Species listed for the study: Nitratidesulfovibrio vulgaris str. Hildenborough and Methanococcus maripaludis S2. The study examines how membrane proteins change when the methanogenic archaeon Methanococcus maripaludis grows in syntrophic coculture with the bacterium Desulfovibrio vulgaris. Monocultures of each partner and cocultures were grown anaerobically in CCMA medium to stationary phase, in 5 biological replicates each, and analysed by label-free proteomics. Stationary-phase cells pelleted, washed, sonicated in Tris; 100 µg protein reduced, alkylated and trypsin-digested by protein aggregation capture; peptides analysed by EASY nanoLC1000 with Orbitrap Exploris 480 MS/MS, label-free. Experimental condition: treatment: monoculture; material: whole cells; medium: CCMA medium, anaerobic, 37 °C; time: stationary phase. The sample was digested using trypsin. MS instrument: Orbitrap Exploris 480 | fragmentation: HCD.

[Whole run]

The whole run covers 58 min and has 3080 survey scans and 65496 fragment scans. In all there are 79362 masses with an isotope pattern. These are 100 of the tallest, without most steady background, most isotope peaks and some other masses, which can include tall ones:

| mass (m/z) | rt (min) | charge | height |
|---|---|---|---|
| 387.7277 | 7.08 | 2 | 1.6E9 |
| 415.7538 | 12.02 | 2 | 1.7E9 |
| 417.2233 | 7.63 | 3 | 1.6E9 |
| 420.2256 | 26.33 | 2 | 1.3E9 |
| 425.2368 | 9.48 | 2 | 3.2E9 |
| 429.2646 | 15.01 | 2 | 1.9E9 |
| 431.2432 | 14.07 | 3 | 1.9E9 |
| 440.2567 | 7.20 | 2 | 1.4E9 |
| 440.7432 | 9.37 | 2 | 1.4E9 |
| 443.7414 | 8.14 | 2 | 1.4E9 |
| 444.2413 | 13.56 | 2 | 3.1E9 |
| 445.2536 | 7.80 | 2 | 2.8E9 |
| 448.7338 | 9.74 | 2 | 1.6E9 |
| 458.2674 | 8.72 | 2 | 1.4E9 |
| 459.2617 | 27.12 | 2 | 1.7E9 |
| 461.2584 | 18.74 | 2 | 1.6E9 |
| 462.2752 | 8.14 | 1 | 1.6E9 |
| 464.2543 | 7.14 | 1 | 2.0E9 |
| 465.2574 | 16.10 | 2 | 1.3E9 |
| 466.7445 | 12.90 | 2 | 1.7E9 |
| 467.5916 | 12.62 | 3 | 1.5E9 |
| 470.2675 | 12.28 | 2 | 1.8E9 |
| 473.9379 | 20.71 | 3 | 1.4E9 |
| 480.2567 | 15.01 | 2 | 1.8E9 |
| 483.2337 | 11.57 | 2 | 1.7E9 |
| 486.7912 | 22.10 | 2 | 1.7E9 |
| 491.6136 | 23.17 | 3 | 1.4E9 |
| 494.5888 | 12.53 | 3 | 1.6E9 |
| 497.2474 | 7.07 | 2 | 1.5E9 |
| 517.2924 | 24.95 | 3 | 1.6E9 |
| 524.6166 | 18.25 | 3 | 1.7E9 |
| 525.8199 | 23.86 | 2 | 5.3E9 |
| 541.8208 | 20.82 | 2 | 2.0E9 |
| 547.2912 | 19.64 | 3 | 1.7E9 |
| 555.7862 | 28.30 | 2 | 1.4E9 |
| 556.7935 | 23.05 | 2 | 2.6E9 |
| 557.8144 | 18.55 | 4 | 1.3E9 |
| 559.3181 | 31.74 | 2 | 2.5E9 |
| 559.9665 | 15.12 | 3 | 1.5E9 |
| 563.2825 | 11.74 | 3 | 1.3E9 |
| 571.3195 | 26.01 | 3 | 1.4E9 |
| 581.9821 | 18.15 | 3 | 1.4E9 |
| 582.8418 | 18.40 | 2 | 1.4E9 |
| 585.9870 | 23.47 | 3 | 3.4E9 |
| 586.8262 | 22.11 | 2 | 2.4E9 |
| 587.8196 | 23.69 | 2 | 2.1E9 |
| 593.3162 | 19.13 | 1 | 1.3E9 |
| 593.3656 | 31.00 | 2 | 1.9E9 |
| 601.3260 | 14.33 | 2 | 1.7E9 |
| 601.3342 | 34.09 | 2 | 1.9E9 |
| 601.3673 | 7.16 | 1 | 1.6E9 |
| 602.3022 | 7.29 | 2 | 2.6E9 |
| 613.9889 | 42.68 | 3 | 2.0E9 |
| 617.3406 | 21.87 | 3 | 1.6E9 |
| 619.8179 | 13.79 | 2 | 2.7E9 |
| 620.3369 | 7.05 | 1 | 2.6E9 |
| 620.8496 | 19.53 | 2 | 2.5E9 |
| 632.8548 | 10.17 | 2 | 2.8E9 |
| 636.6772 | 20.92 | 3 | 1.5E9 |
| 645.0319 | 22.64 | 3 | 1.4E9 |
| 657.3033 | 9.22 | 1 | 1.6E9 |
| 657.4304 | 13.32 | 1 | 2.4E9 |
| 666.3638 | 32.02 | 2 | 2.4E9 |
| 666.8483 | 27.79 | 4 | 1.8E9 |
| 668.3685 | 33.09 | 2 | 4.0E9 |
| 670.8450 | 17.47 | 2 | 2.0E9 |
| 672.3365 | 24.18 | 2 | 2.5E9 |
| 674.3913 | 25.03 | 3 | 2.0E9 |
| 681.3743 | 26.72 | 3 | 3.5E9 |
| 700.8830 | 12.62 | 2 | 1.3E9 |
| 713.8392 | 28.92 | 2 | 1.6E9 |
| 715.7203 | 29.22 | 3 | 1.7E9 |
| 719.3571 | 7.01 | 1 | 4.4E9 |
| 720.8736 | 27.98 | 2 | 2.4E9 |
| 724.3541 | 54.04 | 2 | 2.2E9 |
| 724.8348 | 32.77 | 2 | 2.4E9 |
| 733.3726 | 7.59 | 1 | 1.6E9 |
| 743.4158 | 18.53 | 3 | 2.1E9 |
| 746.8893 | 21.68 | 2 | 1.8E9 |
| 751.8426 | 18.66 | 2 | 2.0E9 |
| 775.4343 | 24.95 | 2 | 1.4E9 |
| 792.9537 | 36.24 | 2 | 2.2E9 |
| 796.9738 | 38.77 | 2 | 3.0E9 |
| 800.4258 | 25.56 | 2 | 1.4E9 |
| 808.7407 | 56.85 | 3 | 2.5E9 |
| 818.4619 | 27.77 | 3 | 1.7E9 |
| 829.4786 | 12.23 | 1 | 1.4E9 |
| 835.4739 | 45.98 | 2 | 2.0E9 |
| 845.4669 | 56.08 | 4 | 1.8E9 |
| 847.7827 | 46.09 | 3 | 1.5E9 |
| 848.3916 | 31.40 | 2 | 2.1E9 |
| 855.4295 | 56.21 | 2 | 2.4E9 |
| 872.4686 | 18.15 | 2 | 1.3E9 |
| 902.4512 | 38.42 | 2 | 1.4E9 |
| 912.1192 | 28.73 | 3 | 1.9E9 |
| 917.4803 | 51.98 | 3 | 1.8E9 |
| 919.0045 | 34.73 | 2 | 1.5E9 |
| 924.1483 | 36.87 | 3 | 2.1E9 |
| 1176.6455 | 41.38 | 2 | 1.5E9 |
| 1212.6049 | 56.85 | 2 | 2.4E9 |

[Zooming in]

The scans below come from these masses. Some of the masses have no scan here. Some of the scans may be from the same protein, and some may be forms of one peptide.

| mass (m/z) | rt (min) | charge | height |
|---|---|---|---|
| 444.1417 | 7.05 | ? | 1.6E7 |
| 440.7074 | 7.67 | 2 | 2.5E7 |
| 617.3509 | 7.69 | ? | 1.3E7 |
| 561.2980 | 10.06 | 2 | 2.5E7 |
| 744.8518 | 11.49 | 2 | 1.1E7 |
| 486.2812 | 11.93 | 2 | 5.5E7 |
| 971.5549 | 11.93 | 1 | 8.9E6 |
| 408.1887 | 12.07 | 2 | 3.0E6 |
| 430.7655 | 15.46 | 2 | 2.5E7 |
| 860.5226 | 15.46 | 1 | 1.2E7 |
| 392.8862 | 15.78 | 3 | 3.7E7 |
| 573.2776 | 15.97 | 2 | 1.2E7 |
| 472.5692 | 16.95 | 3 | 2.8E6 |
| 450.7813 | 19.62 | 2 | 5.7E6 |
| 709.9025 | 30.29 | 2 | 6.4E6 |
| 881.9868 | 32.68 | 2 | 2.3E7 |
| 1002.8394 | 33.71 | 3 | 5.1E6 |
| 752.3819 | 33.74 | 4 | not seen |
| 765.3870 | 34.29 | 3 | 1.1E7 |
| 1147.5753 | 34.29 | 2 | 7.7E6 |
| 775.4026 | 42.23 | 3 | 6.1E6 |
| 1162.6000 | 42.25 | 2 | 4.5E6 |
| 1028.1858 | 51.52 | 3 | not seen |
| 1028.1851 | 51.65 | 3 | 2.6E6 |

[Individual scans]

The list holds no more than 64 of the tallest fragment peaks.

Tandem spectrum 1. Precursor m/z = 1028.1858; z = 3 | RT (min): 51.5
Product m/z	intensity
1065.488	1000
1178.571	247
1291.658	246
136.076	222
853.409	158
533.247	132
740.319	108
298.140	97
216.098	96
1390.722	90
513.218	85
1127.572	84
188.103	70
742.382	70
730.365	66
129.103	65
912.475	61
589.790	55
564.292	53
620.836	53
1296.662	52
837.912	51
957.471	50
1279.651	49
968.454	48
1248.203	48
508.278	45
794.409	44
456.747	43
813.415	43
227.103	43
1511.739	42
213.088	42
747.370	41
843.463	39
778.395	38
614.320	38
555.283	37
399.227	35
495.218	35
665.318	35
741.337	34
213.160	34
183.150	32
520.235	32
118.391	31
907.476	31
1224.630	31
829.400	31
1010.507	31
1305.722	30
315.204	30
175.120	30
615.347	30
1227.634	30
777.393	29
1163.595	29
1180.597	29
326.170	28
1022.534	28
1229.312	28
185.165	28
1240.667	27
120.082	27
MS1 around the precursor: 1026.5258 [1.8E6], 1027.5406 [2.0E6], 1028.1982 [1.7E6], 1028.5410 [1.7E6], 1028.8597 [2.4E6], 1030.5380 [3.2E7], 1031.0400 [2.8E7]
Peak identities:
175.120,y1 +R
520.235,y4 +SEE
740.319,y6 +GY
853.409,y7 +I
1065.488,y9 +PD
533.247,y9++
1178.571,y10 +L
589.790,y10++
1291.658,y11 +I
1390.722,y12 +V
777.393,y13++ +Y
1180.597,y21++
216.098,b2 +NT
794.409,b8
957.471,b9 +Y
1127.572,b11 +AV
1240.667,b12 +I
495.218,b5-H2O
1010.507,b10-H2O
1511.739,b15-H2O
188.103,a2
185.165,int. VI-CO
213.088,int. PD
213.160,int. VI
227.103,int. PE
298.140,int. PEA
326.170,int. LPD
399.227,int. AVID
508.278,int. PEAPI
615.347,int. PIAYAV
136.076,imm. Y
Top hit: NTPEAPIAYAVIDSSYVILPDIGYSEER
How sure: near certain, 99%
Protein: Protein G-related albumin-binding (GA) module domain-containing protein (MMP0234, Q6M0N6)

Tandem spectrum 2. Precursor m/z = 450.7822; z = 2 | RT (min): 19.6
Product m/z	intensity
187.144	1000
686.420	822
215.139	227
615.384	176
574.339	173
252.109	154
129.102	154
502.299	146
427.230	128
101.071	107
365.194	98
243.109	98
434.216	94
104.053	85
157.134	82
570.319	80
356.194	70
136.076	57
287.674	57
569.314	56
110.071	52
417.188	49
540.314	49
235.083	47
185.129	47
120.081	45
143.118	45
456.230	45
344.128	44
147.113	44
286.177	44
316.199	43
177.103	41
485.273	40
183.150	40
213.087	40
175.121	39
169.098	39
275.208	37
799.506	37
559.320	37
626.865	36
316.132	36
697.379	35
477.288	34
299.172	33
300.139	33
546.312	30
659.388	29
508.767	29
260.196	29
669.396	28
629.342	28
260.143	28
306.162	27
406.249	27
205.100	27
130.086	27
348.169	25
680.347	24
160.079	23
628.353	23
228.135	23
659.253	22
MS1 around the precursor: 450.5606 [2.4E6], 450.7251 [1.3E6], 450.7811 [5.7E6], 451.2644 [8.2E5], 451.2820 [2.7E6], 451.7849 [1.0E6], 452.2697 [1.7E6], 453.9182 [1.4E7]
Peak identities:
147.113,y1 +K
260.196,y2 +I
502.299,y4 +NQ
615.384,y5 +I
686.420,y6 +A
799.506,y7 +L
215.139,b2 +TL
286.177,b3 +A
129.102,y1-H2O
130.086,y1-NH3
485.273,y4-NH3
669.396,y6-NH3
187.144,a2
157.134,int. LA-CO
185.129,int. LA
228.135,int. IN
243.109,int. NQ
299.172,int. AIN
356.194,int. INQ
427.230,int. AINQ
101.071,imm. Q
Top hit: TLAINQIK
How sure: near certain, 99%
Protein: Protein G-related albumin-binding (GA) module domain-containing protein (MMP0234, Q6M0N6)

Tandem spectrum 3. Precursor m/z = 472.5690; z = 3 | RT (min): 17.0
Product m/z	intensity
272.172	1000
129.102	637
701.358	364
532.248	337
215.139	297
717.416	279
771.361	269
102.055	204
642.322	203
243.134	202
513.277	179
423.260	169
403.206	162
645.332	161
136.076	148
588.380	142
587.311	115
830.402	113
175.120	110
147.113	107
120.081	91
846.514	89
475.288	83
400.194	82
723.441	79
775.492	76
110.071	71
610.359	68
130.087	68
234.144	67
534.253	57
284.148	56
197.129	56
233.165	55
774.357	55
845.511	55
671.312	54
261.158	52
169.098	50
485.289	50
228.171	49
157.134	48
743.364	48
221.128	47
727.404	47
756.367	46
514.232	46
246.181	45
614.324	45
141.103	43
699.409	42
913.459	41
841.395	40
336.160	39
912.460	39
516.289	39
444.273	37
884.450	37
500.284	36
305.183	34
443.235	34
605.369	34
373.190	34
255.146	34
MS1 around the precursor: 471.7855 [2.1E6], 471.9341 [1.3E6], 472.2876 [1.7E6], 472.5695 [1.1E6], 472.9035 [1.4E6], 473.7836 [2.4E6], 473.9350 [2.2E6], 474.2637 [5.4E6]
Peak identities:
175.120,y1 +R
403.206,y3 +NN
532.248,y4 +E
645.332,y5 +L
400.194,b3 +NRE
513.277,b4 +L
642.322,b5 +E
771.361,b6 +E
884.450,b7 +L
514.232,y4-H2O
756.367,y6-H2O
614.324,a5
743.364,a6
102.055,imm. E
Top hit: NRELEELENNR
How sure: near certain, 99%
Protein: Protein G-related albumin-binding (GA) module domain-containing protein (MMP0234, Q6M0N6)

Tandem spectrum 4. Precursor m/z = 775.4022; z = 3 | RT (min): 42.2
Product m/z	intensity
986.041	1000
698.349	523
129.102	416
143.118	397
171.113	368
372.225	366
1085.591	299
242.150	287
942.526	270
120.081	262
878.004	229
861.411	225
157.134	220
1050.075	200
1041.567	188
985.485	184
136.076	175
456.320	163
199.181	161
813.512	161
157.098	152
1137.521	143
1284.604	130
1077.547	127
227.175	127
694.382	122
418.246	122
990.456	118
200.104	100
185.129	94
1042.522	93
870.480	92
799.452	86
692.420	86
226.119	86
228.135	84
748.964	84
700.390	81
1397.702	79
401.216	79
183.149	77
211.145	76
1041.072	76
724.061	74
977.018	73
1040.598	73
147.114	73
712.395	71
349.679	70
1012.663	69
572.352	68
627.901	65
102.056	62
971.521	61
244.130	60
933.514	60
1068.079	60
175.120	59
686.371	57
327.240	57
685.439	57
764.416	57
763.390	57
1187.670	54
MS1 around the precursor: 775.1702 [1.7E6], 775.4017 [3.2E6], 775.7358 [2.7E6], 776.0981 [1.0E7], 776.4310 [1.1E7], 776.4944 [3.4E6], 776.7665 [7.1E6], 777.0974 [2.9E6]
Peak identities:
147.114,y1 +K
372.225,y3 +PQ
244.130,y4++ +D
698.349,y6 +PN
349.679,y6++
861.411,y7 +Y
990.456,y8 +E
1137.521,y9 +F
1284.604,y10 +F
763.390,y12++ +KL
985.485,y16++
1077.547,y18++ +AI
171.113,b2 +AV
242.150,b3 +A
1040.598,b10
1187.670,b11 +F
129.102,y1-H2O
143.118,a2
102.056,imm. E
120.081,imm. F
136.076,imm. Y
Top hit: AVAIDTIDKLFFEYPNDPQK
How sure: near certain, 99%
Protein: Protein G-related albumin-binding (GA) module domain-containing protein (MMP0234, Q6M0N6)
Further peaks fit a co-eluting peptide: GVAQSEEEIEEIAKKIAVGAVR/3 at m/z 776.10, with b2 157.098, y1 175.120, b3 228.135, y6 572.352, y7 685.439, y10 1012.663

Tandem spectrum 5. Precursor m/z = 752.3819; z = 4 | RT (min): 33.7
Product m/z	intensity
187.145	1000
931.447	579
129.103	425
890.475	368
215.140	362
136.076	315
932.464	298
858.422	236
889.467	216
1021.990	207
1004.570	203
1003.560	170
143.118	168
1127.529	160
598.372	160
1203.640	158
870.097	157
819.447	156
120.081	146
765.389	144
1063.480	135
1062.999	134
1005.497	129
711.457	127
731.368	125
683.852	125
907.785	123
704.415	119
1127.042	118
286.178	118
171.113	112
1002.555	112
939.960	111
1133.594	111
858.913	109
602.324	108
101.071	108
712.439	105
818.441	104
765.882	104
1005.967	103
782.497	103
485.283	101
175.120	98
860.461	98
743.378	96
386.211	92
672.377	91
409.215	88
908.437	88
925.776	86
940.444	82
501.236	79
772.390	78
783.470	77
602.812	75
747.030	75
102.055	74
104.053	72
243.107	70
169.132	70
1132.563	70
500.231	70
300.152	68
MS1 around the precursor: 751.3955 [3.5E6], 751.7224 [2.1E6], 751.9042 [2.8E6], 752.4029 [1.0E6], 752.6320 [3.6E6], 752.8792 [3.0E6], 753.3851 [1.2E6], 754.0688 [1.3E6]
Peak identities:
175.120,y1 +R
731.368,y6
1203.640,y11
602.324,y11++
683.852,y12++ +Y
765.389,y13++ +Y
858.422,y15++ +GE
939.960,y16++ +Y
1062.999,y18++ +DM
1127.042,y19++ +K
870.097,y22+++ +NQI
907.785,y23+++ +I
931.447,y24+++ +A
215.140,b2 +TL
286.178,b3 +A
187.145,a2
101.071,imm. Q
102.055,imm. E
104.053,imm. M
136.076,imm. Y
Top hit: TLAINQIKDMYGEYYGSSIKANELER
How sure: very likely, 90%
Protein: Protein G-related albumin-binding (GA) module domain-containing protein (MMP0234, Q6M0N6)

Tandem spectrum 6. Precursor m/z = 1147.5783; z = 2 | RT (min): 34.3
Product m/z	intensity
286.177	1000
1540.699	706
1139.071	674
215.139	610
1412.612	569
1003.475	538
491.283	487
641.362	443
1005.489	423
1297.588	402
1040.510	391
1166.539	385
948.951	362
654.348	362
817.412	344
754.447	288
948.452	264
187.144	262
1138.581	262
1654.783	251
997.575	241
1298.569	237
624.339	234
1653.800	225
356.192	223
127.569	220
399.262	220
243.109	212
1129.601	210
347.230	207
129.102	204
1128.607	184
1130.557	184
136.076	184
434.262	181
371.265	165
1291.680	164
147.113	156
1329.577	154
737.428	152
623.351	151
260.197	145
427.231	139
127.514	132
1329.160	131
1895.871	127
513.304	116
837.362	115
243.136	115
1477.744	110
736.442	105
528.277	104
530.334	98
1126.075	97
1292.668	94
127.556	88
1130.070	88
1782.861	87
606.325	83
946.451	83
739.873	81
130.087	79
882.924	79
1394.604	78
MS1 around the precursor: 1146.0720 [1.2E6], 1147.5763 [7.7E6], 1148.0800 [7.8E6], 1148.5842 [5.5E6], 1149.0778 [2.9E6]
Against scan 5, this peptide measures about 712.36 Da lighter. Recurring here: that scan's b2 and b3. Shifted by that mass: scan 5's y11 to 491.283 (y5 here).
Peak identities:
147.113,y1 +K
260.197,y2 +I
347.230,y3 +S
434.262,y4 +S
491.283,y5 +G
654.348,y6 +Y
817.412,y7 +Y
946.451,y8 +E
1003.475,y9 +G
1166.539,y10 +Y
1297.588,y11 +M
1412.612,y12 +D
1540.699,y13 +K
1653.800,y14 +I
1895.871,y16 +NQ
948.452,y16++
1040.510,y18++ +AI
215.139,b2 +TL
286.177,b3 +A
399.262,b4 +I
513.304,b5 +N
641.362,b6 +Q
754.447,b7 +I
997.575,b9 +KD
1128.607,b10 +M
1291.680,b11 +Y
1477.744,b13 +GE
129.102,y1-H2O
130.087,y1-NH3
1394.604,y12-H2O
623.351,b6-H2O
624.339,b6-NH3
736.442,b7-H2O
737.428,b7-NH3
187.144,a2
371.265,a4
1138.581,precursor-H2O++
1139.071,precursor-NH3++
243.109,int. NQ
356.192,int. INQ
427.231,int. AINQ
136.076,imm. Y
948.951,y16++ isotope
1129.601,b10 isotope
Top hit: TLAINQIKDMYGEYYGSSIK
How sure: near certain, 99%
Protein: Protein G-related albumin-binding (GA) module domain-containing protein (MMP0234, Q6M0N6)

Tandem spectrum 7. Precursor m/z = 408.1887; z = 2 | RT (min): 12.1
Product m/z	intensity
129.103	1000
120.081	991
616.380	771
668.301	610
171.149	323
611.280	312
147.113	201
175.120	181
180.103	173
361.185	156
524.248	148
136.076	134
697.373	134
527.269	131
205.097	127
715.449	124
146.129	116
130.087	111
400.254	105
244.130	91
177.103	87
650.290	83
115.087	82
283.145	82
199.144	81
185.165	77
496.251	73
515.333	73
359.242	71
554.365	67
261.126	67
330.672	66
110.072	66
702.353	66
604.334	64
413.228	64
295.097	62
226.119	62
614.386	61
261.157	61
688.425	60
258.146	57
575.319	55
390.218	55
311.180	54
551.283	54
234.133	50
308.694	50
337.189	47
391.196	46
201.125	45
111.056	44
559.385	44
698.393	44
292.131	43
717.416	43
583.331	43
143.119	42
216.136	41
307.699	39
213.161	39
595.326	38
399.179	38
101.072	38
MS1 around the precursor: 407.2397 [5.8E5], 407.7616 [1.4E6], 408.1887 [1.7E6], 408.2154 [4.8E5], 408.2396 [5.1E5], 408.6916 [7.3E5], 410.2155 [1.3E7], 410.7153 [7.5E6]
Peak identities:
175.120,y1 +R
361.185,y3 +GE
524.248,y4 +Y
611.280,y5 +S
668.301,y6 +G
205.097,b2 +FG
292.131,b3 +S
650.290,y6-H2O
177.103,a2
399.179,precursor-H2O++
120.081,imm. F
136.076,imm. Y
Top hit: FGSYGER
How sure: near certain, 99%
Protein: Protein G-related albumin-binding (GA) module domain-containing protein (MMP0234, Q6M0N6)

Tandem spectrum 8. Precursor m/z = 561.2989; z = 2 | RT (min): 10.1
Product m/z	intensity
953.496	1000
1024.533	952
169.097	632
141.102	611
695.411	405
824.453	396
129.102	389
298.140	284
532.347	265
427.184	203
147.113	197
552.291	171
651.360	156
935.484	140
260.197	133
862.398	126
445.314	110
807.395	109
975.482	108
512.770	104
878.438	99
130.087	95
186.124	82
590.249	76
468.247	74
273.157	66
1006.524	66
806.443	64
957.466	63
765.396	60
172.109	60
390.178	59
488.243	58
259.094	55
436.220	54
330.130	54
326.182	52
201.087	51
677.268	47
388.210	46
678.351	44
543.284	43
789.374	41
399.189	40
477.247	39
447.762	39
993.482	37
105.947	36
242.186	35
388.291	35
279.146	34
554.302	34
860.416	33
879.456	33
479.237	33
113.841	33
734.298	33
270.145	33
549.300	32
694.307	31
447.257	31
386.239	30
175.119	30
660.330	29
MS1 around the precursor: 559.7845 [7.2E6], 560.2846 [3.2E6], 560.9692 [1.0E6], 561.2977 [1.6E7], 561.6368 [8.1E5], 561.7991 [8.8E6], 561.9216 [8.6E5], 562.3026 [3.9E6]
Peak identities:
147.113,y1 +K
260.197,y2 +L
388.291,y3 +K
445.314,y4 +G
532.347,y5 +S
695.411,y6 +Y
824.453,y7 +E
953.496,y8 +E
477.247,y8++
1024.533,y9 +A
512.770,y9++
169.097,b2 +PA
298.140,b3 +E
427.184,b4 +E
590.249,b5 +Y
734.298,b7 +SG
862.398,b8 +K
975.482,b9 +L
488.243,b9++
129.102,y1-H2O
130.087,y1-NH3
242.186,y2-H2O
806.443,y7-H2O
935.484,y8-H2O
468.247,y8-H2O++
1006.524,y9-H2O
957.466,b9-H2O
479.237,b9-H2O++
141.102,a2
270.145,a3
399.189,a4
552.291,precursor-H2O++
186.124,int. GK
201.087,int. AE
259.094,int. EE
273.157,int. SGK
330.130,int. AEE
386.239,int. SGKL
436.220,int. YSGK
Top hit: PAEEYSGKLK
How sure: near certain, 99%
Protein: Protein G-related albumin-binding (GA) module domain-containing protein (MMP0234, Q6M0N6)

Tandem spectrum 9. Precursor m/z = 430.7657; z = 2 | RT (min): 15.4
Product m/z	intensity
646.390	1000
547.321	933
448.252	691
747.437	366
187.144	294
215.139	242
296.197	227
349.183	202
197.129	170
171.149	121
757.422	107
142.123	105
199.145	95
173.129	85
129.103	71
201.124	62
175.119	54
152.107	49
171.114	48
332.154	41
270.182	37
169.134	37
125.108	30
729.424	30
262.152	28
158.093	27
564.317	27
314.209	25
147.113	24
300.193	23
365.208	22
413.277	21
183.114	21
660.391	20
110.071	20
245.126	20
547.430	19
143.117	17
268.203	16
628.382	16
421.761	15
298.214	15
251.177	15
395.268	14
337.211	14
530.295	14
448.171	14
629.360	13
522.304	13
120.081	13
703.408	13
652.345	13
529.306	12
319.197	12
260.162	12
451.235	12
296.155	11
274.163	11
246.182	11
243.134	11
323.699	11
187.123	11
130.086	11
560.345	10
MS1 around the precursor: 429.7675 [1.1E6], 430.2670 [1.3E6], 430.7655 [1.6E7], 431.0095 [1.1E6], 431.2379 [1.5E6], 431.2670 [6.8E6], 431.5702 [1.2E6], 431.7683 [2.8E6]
Peak identities:
175.119,y1 +R
262.152,y2 +S
349.183,y3 +S
448.252,y4 +V
547.321,y5 +V
274.163,y5++
646.390,y6 +V
323.699,y6++
747.437,y7 +T
215.139,b2 +LT
314.209,b3 +V
413.277,b4 +V
158.093,y1-NH3
245.126,y2-NH3
332.154,y3-NH3
529.306,y5-H2O
530.295,y5-NH3
628.382,y6-H2O
629.360,y6-NH3
729.424,y7-H2O
197.129,b2-H2O
296.197,b3-H2O
395.268,b4-H2O
187.144,a2
421.761,precursor-H2O++
171.149,int. VV-CO
173.129,int. TV-CO
183.114,int. TV-H2O
199.145,int. VV
201.124,int. TV
298.214,int. VVV
300.193,int. TVV
Top hit: LTVVVSSR
How sure: near certain, 99%
Protein: Protein G-related albumin-binding (GA) module domain-containing protein (MMP0234, Q6M0N6)

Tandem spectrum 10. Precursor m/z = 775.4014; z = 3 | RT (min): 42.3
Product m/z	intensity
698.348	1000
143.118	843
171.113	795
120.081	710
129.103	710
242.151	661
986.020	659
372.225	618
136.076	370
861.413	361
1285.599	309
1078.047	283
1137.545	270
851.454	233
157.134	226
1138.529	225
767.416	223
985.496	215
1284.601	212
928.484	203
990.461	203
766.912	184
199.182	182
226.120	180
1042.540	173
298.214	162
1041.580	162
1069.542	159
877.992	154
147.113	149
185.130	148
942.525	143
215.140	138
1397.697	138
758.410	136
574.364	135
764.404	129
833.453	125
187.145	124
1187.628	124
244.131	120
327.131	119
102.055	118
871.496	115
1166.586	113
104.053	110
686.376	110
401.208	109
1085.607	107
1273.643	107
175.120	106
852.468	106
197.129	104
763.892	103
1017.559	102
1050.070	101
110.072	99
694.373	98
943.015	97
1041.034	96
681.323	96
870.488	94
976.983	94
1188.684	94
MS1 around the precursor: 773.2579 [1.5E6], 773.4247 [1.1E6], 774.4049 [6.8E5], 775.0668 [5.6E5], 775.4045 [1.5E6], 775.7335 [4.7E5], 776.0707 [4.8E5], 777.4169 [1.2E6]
The same precursor as scan 4 and at about the same time. Shared peaks include scan 4's y1, y3, y4++, y6, y7, y8, y10 and y16++.
Peak identities:
147.113,y1 +K
372.225,y3 +PQ
244.131,y4++ +D
698.348,y6 +PN
861.413,y7 +Y
990.461,y8 +E
1284.601,y10 +FF
1397.697,y11 +L
985.496,y16++
171.113,b2 +AV
242.151,b3 +A
976.983,b17++
129.103,y1-H2O
681.323,y6-NH3
143.118,a2
157.134,int. AI-CO
185.130,int. AI
187.145,int. TI-CO
197.129,int. TI-H2O
215.140,int. TI
226.120,int. PQ
327.131,int. PND
401.208,int. AIDT
102.055,imm. E
120.081,imm. F
136.076,imm. Y
1285.599,y10 isotope
Top hit: AVAIDTIDKLFFEYPNDPQK
How sure: near certain, 99%
Protein: Protein G-related albumin-binding (GA) module domain-containing protein (MMP0234, Q6M0N6)

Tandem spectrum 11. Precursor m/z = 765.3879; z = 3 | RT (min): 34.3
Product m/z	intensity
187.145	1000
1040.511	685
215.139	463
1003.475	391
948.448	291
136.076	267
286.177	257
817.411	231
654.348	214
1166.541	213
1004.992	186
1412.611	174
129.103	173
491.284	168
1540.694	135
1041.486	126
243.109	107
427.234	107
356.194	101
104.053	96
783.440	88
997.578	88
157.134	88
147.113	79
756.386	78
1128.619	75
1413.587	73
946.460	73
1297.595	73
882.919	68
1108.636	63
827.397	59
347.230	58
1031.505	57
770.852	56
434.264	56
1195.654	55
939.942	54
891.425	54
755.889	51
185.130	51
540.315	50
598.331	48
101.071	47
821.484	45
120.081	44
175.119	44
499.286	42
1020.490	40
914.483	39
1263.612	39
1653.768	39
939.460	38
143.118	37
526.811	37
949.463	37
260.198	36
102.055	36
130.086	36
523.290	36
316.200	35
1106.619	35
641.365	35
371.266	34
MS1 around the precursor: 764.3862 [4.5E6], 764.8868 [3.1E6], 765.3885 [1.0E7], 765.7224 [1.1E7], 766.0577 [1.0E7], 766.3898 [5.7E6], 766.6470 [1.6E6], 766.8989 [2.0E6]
The same neutral mass as scan 6, in a different charge state and at about the same time. Recurring here: scan 6's y8, y9, y10, y11, y12, y13, y16++ and y18++.
Peak identities:
147.113,y1 +K
260.198,y2 +I
347.230,y3 +S
434.264,y4 +S
491.284,y5 +G
654.348,y6 +Y
817.411,y7 +Y
946.460,y8 +E
1003.475,y9 +G
1166.541,y10 +Y
1297.595,y11 +M
1412.611,y12 +D
1540.694,y13 +K
770.852,y13++
827.397,y14++ +I
891.425,y15++ +Q
948.448,y16++ +N
1004.992,y17++ +I
1040.511,y18++ +A
215.139,b2 +TL
286.177,b3 +A
641.365,b6 +INQ
997.578,b9 +IKD
499.286,b9++
1128.619,b10 +M
129.103,y1-H2O
130.086,y1-NH3
882.919,y15-NH3++
939.942,y16-NH3++
1031.505,y18-H2O++
187.145,a2
157.134,int. LA-CO
185.130,int. LA
243.109,int. NQ
356.194,int. INQ
427.234,int. AINQ
101.071,imm. Q
102.055,imm. E
104.053,imm. M
136.076,imm. Y
Top hit: TLAINQIKDMYGEYYGSSIK
How sure: near certain, 99%
Protein: Protein G-related albumin-binding (GA) module domain-containing protein (MMP0234, Q6M0N6)

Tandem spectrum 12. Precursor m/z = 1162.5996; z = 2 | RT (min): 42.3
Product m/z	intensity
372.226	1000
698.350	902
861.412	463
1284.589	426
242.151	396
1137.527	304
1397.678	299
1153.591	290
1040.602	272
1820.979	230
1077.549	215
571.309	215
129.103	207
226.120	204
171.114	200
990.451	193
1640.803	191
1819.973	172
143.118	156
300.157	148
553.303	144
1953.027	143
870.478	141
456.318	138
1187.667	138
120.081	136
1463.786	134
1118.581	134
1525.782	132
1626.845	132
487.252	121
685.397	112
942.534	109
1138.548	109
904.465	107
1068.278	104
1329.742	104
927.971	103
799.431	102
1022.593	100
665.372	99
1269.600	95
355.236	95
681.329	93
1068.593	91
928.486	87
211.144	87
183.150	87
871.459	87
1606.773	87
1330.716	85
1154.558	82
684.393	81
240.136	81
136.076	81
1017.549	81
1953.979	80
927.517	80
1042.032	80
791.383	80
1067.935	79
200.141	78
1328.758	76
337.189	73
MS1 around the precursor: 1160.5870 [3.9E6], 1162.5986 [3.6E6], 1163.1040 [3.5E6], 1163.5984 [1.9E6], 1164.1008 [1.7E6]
Same neutral mass as scan 4, at another charge and at about the same time. Shared peaks include scan 4's b11, y3, y6, y7, y8, y9, y10 and y18++.
Peak identities:
372.226,y3 +PQK
487.252,y4 +D
698.350,y6 +PN
861.412,y7 +Y
990.451,y8 +E
1137.527,y9 +F
1284.589,y10 +F
1397.678,y11 +L
1525.782,y12 +K
1640.803,y13 +D
927.971,y15++ +TI
1042.032,y17++ +ID
1077.549,y18++ +A
171.114,b2 +AV
242.151,b3 +A
355.236,b4 +I
571.309,b6 +DT
684.393,b7 +I
799.431,b8 +D
927.517,b9 +K
1040.602,b10 +L
1187.667,b11 +F
1463.786,b13 +FE
1626.845,b14 +Y
129.103,y1-H2O
681.329,y6-NH3
553.303,b6-H2O
1022.593,b10-H2O
143.118,a2
1153.591,precursor-H2O++
226.120,int. PQ
300.157,int. AID
120.081,imm. F
136.076,imm. Y
Top hit: AVAIDTIDKLFFEYPNDPQK
How sure: near certain, 99%
Protein: Protein G-related albumin-binding (GA) module domain-containing protein (MMP0234, Q6M0N6)

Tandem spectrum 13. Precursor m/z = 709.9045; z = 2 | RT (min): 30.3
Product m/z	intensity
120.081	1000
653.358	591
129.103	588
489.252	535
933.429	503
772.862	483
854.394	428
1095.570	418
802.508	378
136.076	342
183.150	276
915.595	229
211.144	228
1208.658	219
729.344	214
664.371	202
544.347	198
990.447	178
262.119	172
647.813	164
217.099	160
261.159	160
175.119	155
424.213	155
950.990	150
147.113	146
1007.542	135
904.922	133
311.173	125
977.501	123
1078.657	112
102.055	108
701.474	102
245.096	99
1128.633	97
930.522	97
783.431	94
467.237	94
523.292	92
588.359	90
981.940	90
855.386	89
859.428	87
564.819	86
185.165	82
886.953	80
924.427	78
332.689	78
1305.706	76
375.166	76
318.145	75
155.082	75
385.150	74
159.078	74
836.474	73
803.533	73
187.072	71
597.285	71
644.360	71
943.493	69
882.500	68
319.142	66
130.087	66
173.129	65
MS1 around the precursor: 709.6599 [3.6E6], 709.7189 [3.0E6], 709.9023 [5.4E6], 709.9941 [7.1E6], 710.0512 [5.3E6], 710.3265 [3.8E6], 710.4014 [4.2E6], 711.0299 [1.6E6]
Peak identities:
147.113,y1 +K
261.159,y2 +N
424.213,y3 +Y
523.292,y4 +V
1095.570,y10
1208.658,y11 +L
1305.706,y12 +P
653.358,y12++
211.144,b2 +IP
783.431,b8
129.103,y1-H2O
130.087,y1-NH3
644.360,y12-H2O++
183.150,a2
136.076,imm. Y
Top hit: IPLSGDSILVYNK
How sure: near certain, 99%
Protein: Protein G-related albumin-binding (GA) module domain-containing protein (MMP0234, Q6M0N6)

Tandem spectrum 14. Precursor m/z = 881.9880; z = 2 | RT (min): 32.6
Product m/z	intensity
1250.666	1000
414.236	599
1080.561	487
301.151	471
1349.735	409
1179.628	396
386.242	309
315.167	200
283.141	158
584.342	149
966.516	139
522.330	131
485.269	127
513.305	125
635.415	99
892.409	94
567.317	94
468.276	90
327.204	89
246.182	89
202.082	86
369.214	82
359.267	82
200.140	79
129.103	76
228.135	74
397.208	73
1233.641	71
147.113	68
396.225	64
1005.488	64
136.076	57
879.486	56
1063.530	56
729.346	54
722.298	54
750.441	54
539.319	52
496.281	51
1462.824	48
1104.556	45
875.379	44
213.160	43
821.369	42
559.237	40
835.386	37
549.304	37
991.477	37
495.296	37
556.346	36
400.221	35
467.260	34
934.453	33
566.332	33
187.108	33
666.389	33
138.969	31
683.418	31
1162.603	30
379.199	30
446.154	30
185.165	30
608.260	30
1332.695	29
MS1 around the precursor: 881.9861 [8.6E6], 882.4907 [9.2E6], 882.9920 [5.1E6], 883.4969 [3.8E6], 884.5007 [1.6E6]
Peak identities:
147.113,y1 +K
246.182,y2 +V
359.267,y3 +I
522.330,y4 +Y
635.415,y5 +L
750.441,y6 +D
879.486,y7 +E
966.516,y8 +S
1080.561,y9 +N
1179.628,y10 +V
1250.666,y11 +A
1349.735,y12 +V
1462.824,y13 +L
187.108,b2 +VS
301.151,b3 +N
414.236,b4 +L
513.305,b5 +V
584.342,b6 +A
129.103,y1-H2O
1063.530,y9-NH3
1162.603,y10-NH3
1233.641,y11-NH3
283.141,b3-H2O
396.225,b4-H2O
397.208,b4-NH3
495.296,b5-H2O
496.281,b5-NH3
566.332,b6-H2O
567.317,b6-NH3
666.389,b7-NH3
386.242,a4
556.346,a6
185.165,int. LV-CO
200.140,int. NL-CO
202.082,int. SN
213.160,int. LV
228.135,int. NL
315.167,int. SNL
327.204,int. NLV
446.154,int. NSED
136.076,imm. Y
Top hit: VSNLVAVNSEDLYIVK
How sure: near certain, 99%
Protein: Protein G-related albumin-binding (GA) module domain-containing protein (MMP0234, Q6M0N6)

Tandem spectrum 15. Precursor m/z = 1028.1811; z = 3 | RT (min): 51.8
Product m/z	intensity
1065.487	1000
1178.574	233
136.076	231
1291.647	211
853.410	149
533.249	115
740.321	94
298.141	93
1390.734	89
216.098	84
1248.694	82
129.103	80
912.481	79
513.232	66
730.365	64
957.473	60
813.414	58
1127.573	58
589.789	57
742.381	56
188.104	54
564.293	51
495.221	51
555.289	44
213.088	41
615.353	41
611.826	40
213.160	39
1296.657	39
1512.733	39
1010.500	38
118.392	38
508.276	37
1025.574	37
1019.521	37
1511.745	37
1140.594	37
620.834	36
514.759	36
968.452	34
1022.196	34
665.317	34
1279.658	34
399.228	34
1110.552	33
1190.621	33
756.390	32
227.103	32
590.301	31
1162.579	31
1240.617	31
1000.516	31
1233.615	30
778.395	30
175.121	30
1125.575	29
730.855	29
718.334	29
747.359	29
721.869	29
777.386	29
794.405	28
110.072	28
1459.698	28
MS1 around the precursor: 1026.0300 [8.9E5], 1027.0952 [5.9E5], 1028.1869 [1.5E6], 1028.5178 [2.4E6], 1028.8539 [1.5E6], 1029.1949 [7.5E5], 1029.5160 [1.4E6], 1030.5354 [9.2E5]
The same precursor as scan 1 and at about the same time. Shared peaks include scan 1's y7, y9, y9++, y10, y10++, y11, y12 and y13++.
Peak identities:
175.121,y1 +R
740.321,y6
853.410,y7 +I
1065.487,y9 +PD
533.249,y9++
1178.574,y10 +L
589.789,y10++
1291.647,y11 +I
1390.734,y12 +V
777.386,y13++ +Y
216.098,b2 +NT
513.232,b5 +PEA
794.405,b8 +PIA
957.473,b9 +Y
1127.573,b11 +AV
1019.521,y18-NH3++
495.221,b5-H2O
1010.500,b10-H2O
1110.552,b11-NH3
1511.745,b15-H2O
1512.733,b15-NH3
188.104,a2
1022.196,precursor-H2O+++
213.088,int. PD
213.160,int. VI
227.103,int. PE
298.141,int. PEA
399.228,int. AVID
508.276,int. PEAPI
615.353,int. PIAYAV
136.076,imm. Y
Top hit: NTPEAPIAYAVIDSSYVILPDIGYSEER
How sure: very likely, 90%
Protein: Protein G-related albumin-binding (GA) module domain-containing protein (MMP0234, Q6M0N6)

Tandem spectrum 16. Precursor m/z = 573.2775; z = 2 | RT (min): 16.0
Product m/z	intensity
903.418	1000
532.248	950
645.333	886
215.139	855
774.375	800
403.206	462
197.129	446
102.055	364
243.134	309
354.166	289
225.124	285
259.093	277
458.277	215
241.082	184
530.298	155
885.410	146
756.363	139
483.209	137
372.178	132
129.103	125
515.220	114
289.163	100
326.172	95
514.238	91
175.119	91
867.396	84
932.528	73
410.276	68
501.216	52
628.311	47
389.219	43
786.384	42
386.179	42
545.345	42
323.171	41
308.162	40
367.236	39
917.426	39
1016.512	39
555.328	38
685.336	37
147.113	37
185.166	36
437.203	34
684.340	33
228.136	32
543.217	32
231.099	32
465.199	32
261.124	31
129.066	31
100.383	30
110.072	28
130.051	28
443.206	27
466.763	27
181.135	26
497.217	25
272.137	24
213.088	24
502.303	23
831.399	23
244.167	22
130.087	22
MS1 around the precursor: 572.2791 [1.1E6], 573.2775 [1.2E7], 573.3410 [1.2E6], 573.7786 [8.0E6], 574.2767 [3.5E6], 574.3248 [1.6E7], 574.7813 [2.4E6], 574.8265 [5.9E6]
Against scan 3, this peptide measures about 270.14 Da lighter. Shared peaks include that scan's y1, y3, y4 and y5. Moved by the same mass: that scan's b4 to 243.134 (b2 here), b5 to 372.178 (b3 here), b6 to 501.216 (b4 here).
Peak identities:
175.119,y1 +R
289.163,y2 +N
403.206,y3 +N
532.248,y4 +E
645.333,y5 +L
323.171,y5++
774.375,y6 +E
903.418,y7 +E
1016.512,y8 +L
243.134,b2 +EL
372.178,b3 +E
501.216,b4 +E
272.137,y2-NH3
386.179,y3-NH3
514.238,y4-H2O
515.220,y4-NH3
628.311,y5-NH3
756.363,y6-H2O
885.410,y7-H2O
443.206,y7-H2O++
225.124,b2-H2O
354.166,b3-H2O
483.209,b4-H2O
102.055,a1
215.139,a2
231.099,int. EE-CO
241.082,int. EE-H2O
259.093,int. EE
Top hit: ELEELENNR
How sure: near certain, 99%
Protein: Protein G-related albumin-binding (GA) module domain-containing protein (MMP0234, Q6M0N6)

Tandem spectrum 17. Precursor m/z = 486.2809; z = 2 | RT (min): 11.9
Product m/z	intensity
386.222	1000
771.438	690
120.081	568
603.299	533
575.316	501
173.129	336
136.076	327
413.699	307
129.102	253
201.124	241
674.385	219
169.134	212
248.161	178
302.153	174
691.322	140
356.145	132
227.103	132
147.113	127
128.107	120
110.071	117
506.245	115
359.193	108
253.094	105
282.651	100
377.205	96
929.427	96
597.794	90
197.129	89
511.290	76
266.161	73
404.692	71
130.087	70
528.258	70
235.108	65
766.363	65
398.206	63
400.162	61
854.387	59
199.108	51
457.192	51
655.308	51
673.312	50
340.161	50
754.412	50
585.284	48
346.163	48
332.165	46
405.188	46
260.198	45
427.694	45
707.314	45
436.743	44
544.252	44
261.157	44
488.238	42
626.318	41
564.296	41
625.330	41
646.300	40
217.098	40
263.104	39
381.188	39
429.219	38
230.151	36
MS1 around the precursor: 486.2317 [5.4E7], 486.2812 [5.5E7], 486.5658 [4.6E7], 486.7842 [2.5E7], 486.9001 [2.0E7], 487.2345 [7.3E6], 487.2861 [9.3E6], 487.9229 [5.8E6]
Peak identities:
147.113,y1 +K
261.157,y2 +N
575.316,y5 +SNL
674.385,y6 +V
771.438,y7 +P
386.222,y7++
436.743,y8++ +T
201.124,b2 +VT
129.102,y1-H2O
130.087,y1-NH3
754.412,y7-NH3
173.129,a2
398.206,int. PVSN
511.290,int. PVSNL
625.330,int. PVSNLN
Top hit: VTPVSNLNK
How sure: near certain, 99%
Protein: Protein G-related albumin-binding (GA) module domain-containing protein (MMP0234, Q6M0N6)
Further peaks fit a co-eluting peptide: FDHKYYPEETK/3 at m/z 486.23, with y2 248.161, b2 263.104, y3 377.205, b3 400.162, y4 506.245, b4 528.258, y5 603.299, b5 691.322, y6 766.363, b6 854.387, y7 929.427

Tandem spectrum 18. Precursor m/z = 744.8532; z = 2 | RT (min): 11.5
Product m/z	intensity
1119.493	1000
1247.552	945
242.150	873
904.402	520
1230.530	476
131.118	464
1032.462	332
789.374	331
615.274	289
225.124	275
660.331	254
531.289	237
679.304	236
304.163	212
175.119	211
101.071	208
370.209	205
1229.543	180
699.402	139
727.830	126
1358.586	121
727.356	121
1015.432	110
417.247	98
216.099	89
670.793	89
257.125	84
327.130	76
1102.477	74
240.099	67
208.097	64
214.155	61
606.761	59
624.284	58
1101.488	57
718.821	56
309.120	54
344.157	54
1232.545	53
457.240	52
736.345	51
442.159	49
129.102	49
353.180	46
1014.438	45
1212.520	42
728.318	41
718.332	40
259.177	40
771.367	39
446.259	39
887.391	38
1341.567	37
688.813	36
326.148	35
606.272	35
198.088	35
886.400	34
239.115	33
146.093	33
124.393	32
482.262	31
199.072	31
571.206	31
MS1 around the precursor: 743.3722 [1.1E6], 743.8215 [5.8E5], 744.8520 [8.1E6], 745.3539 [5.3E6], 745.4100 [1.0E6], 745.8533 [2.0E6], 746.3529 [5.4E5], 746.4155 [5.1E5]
Peak identities:
175.119,y1 +R
304.163,y2 +E
417.247,y3 +I
531.289,y4 +N
660.331,y5 +E
789.374,y6 +E
904.402,y7 +D
1032.462,y8 +Q
1119.493,y9 +S
1247.552,y10 +Q
624.284,y10++
242.150,b2 +LQ
370.209,b3 +Q
457.240,b4 +S
771.367,y6-H2O
886.400,y7-H2O
1015.432,y8-NH3
1101.488,y9-H2O
1102.477,y9-NH3
1229.543,y10-H2O
1230.530,y10-NH3
615.274,y10-H2O++
1358.586,y11-NH3
679.304,y11-H2O++
225.124,b2-NH3
353.180,b3-NH3
214.155,a2
736.345,precursor-NH3++
198.088,int. QS-H2O
216.099,int. QS
257.125,int. QQ
326.148,int. QQS-H2O
344.157,int. QQS
101.071,imm. Q
Top hit: LQQSQDEENIER
How sure: near certain, 99%
Protein: Protein G-related albumin-binding (GA) module domain-containing protein (MMP0234, Q6M0N6)

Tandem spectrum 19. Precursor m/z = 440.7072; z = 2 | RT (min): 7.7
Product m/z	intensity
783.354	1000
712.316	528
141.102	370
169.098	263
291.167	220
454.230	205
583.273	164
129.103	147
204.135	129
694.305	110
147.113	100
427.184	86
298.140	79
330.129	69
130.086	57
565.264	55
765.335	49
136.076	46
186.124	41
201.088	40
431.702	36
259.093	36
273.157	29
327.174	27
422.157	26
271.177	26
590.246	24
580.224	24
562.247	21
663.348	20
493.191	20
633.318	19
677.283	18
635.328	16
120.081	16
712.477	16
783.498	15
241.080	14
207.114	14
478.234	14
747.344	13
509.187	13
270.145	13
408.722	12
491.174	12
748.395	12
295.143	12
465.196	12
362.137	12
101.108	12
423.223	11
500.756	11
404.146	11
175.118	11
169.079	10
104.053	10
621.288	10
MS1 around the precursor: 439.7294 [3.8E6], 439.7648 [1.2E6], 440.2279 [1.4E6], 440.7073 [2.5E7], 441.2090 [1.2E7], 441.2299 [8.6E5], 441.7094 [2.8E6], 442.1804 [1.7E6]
Against scan 8, the neutral mass is about 241.18 Da lighter. Shared peaks include scan 8's b2, b3, b4, b5 and y1. Shifted by that mass: scan 8's y4 to 204.135 (y2 here), y5 to 291.167 (y3 here), y6 to 454.230 (y4 here), y7 to 583.273 (y5 here), y8 to 712.316 (y6 here).
Peak identities:
147.113,y1 +K
204.135,y2 +G
291.167,y3 +S
454.230,y4 +Y
583.273,y5 +E
712.316,y6 +E
783.354,y7 +A
169.098,b2 +PA
298.140,b3 +E
427.184,b4 +E
590.246,b5 +Y
677.283,b6 +S
129.103,y1-H2O
130.086,y1-NH3
186.124,y2-H2O
273.157,y3-H2O
565.264,y5-H2O
694.305,y6-H2O
765.335,y7-H2O
141.102,a2
270.145,a3
431.702,precursor-H2O++
201.088,int. AE
259.093,int. EE
330.129,int. AEE
404.146,int. EEY-H2O
422.157,int. EEY
493.191,int. AEEY
509.187,int. EEYS
101.108,imm. K
136.076,imm. Y
Top hit: PAEEYSGK
How sure: near certain, 99%
Protein: Protein G-related albumin-binding (GA) module domain-containing protein (MMP0234, Q6M0N6)

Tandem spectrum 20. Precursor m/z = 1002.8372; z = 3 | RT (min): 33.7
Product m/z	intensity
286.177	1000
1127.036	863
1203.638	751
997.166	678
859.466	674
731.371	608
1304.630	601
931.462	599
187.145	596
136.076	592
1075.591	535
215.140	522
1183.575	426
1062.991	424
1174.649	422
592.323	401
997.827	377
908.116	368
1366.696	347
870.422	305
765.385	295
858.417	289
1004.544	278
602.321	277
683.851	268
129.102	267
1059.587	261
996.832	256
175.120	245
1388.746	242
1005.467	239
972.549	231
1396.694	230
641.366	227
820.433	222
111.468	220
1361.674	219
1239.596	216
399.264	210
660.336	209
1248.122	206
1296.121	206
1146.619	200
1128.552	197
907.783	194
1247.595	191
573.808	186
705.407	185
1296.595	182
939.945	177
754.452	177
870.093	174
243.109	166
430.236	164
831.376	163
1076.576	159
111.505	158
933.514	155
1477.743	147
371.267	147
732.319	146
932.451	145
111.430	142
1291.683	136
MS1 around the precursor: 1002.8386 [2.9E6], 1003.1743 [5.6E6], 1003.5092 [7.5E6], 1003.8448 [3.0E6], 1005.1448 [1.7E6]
The same neutral mass as scan 5, in a different charge state and at about the same time. Recurring here: scan 5's y12++, y13++, y15++, y16++, y18++, y19++, y23+++ and y24+++.
Peak identities:
175.120,y1 +R
660.336,y5
731.371,y6 +A
859.466,y7 +K
430.236,y7++
972.549,y8 +I
1059.587,y9 +S
1146.619,y10 +S
573.808,y10++
1203.638,y11 +G
602.321,y11++
1366.696,y12 +Y
683.851,y12++
765.385,y13++ +Y
858.417,y15++ +GE
939.945,y16++ +Y
1005.467,y17++ +M
1062.991,y18++ +D
1127.036,y19++ +K
1183.575,y20++ +I
1247.595,y21++ +Q
1304.630,y22++ +N
907.783,y23+++ +I
1396.694,y24++ +A
931.462,y24+++
215.140,b2 +TL
286.177,b3 +A
399.264,b4 +I
641.366,b6 +NQ
754.452,b7 +I
1291.683,b11
1477.743,b13 +GE
1296.121,y22-NH3++
187.145,a2
371.267,a4
996.832,precursor-H2O+++
997.166,precursor-NH3+++
243.109,int. NQ
136.076,imm. Y
908.116,y23+++ isotope
Top hit: TLAINQIKDMYGEYYGSSIKANELER
How sure: near certain, 99%
Protein: Protein G-related albumin-binding (GA) module domain-containing protein (MMP0234, Q6M0N6)

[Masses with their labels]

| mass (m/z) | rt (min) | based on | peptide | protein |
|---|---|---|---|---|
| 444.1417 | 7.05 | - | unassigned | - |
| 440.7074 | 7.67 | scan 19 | PAEEYSGK | Protein G-related albumin-binding (GA) module domain-containing protein (Q6M0N6) |
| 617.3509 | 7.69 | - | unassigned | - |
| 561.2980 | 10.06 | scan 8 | PAEEYSGKLK | Protein G-related albumin-binding (GA) module domain-containing protein (Q6M0N6) |
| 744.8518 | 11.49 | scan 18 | LQQSQDEENIER | Protein G-related albumin-binding (GA) module domain-containing protein (Q6M0N6) |
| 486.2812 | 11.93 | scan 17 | VTPVSNLNK | Protein G-related albumin-binding (GA) module domain-containing protein (Q6M0N6) |
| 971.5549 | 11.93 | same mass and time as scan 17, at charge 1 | VTPVSNLNK | Protein G-related albumin-binding (GA) module domain-containing protein (Q6M0N6) |
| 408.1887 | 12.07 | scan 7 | FGSYGER | Protein G-related albumin-binding (GA) module domain-containing protein (Q6M0N6) |
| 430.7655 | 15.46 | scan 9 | LTVVVSSR | Protein G-related albumin-binding (GA) module domain-containing protein (Q6M0N6) |
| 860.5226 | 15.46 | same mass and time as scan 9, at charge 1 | LTVVVSSR | Protein G-related albumin-binding (GA) module domain-containing protein (Q6M0N6) |
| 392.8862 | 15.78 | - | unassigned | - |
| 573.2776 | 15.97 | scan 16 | ELEELENNR | Protein G-related albumin-binding (GA) module domain-containing protein (Q6M0N6) |
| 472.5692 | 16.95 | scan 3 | NRELEELENNR | Protein G-related albumin-binding (GA) module domain-containing protein (Q6M0N6) |
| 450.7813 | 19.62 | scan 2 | TLAINQIK | Protein G-related albumin-binding (GA) module domain-containing protein (Q6M0N6) |
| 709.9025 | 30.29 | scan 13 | IPLSGDSILVYNK | Protein G-related albumin-binding (GA) module domain-containing protein (Q6M0N6) |
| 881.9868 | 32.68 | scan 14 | VSNLVAVNSEDLYIVK | Protein G-related albumin-binding (GA) module domain-containing protein (Q6M0N6) |
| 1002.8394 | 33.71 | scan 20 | TLAINQIKDMYGEYYGSSIKANELER | Protein G-related albumin-binding (GA) module domain-containing protein (Q6M0N6) |
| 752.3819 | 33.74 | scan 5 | TLAINQIKDMYGEYYGSSIKANELER | Protein G-related albumin-binding (GA) module domain-containing protein (Q6M0N6) |
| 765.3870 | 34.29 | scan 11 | TLAINQIKDMYGEYYGSSIK | Protein G-related albumin-binding (GA) module domain-containing protein (Q6M0N6) |
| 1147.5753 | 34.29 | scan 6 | TLAINQIKDMYGEYYGSSIK | Protein G-related albumin-binding (GA) module domain-containing protein (Q6M0N6) |
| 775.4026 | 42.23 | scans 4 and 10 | AVAIDTIDKLFFEYPNDPQK | Protein G-related albumin-binding (GA) module domain-containing protein (Q6M0N6) |
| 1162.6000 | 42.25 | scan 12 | AVAIDTIDKLFFEYPNDPQK | Protein G-related albumin-binding (GA) module domain-containing protein (Q6M0N6) |
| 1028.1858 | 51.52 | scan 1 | NTPEAPIAYAVIDSSYVILPDIGYSEER | Protein G-related albumin-binding (GA) module domain-containing protein (Q6M0N6) |
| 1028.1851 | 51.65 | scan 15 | NTPEAPIAYAVIDSSYVILPDIGYSEER | Protein G-related albumin-binding (GA) module domain-containing protein (Q6M0N6) |

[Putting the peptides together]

- Scans 1, 2, 3, 4, 5, 6, 7, 8, 9, 10, 11, 12, 13, 14, 15, 16, 17, 18, 19 and 20: 15 peptides of Protein G-related albumin-binding (GA) module domain-containing protein (MMP0234, Q6M0N6). These scans cover residues 2-11, 53-83, 90-101, 117-142, 218-234, 239-279, 328-334 and 362-377 of its 382 residues.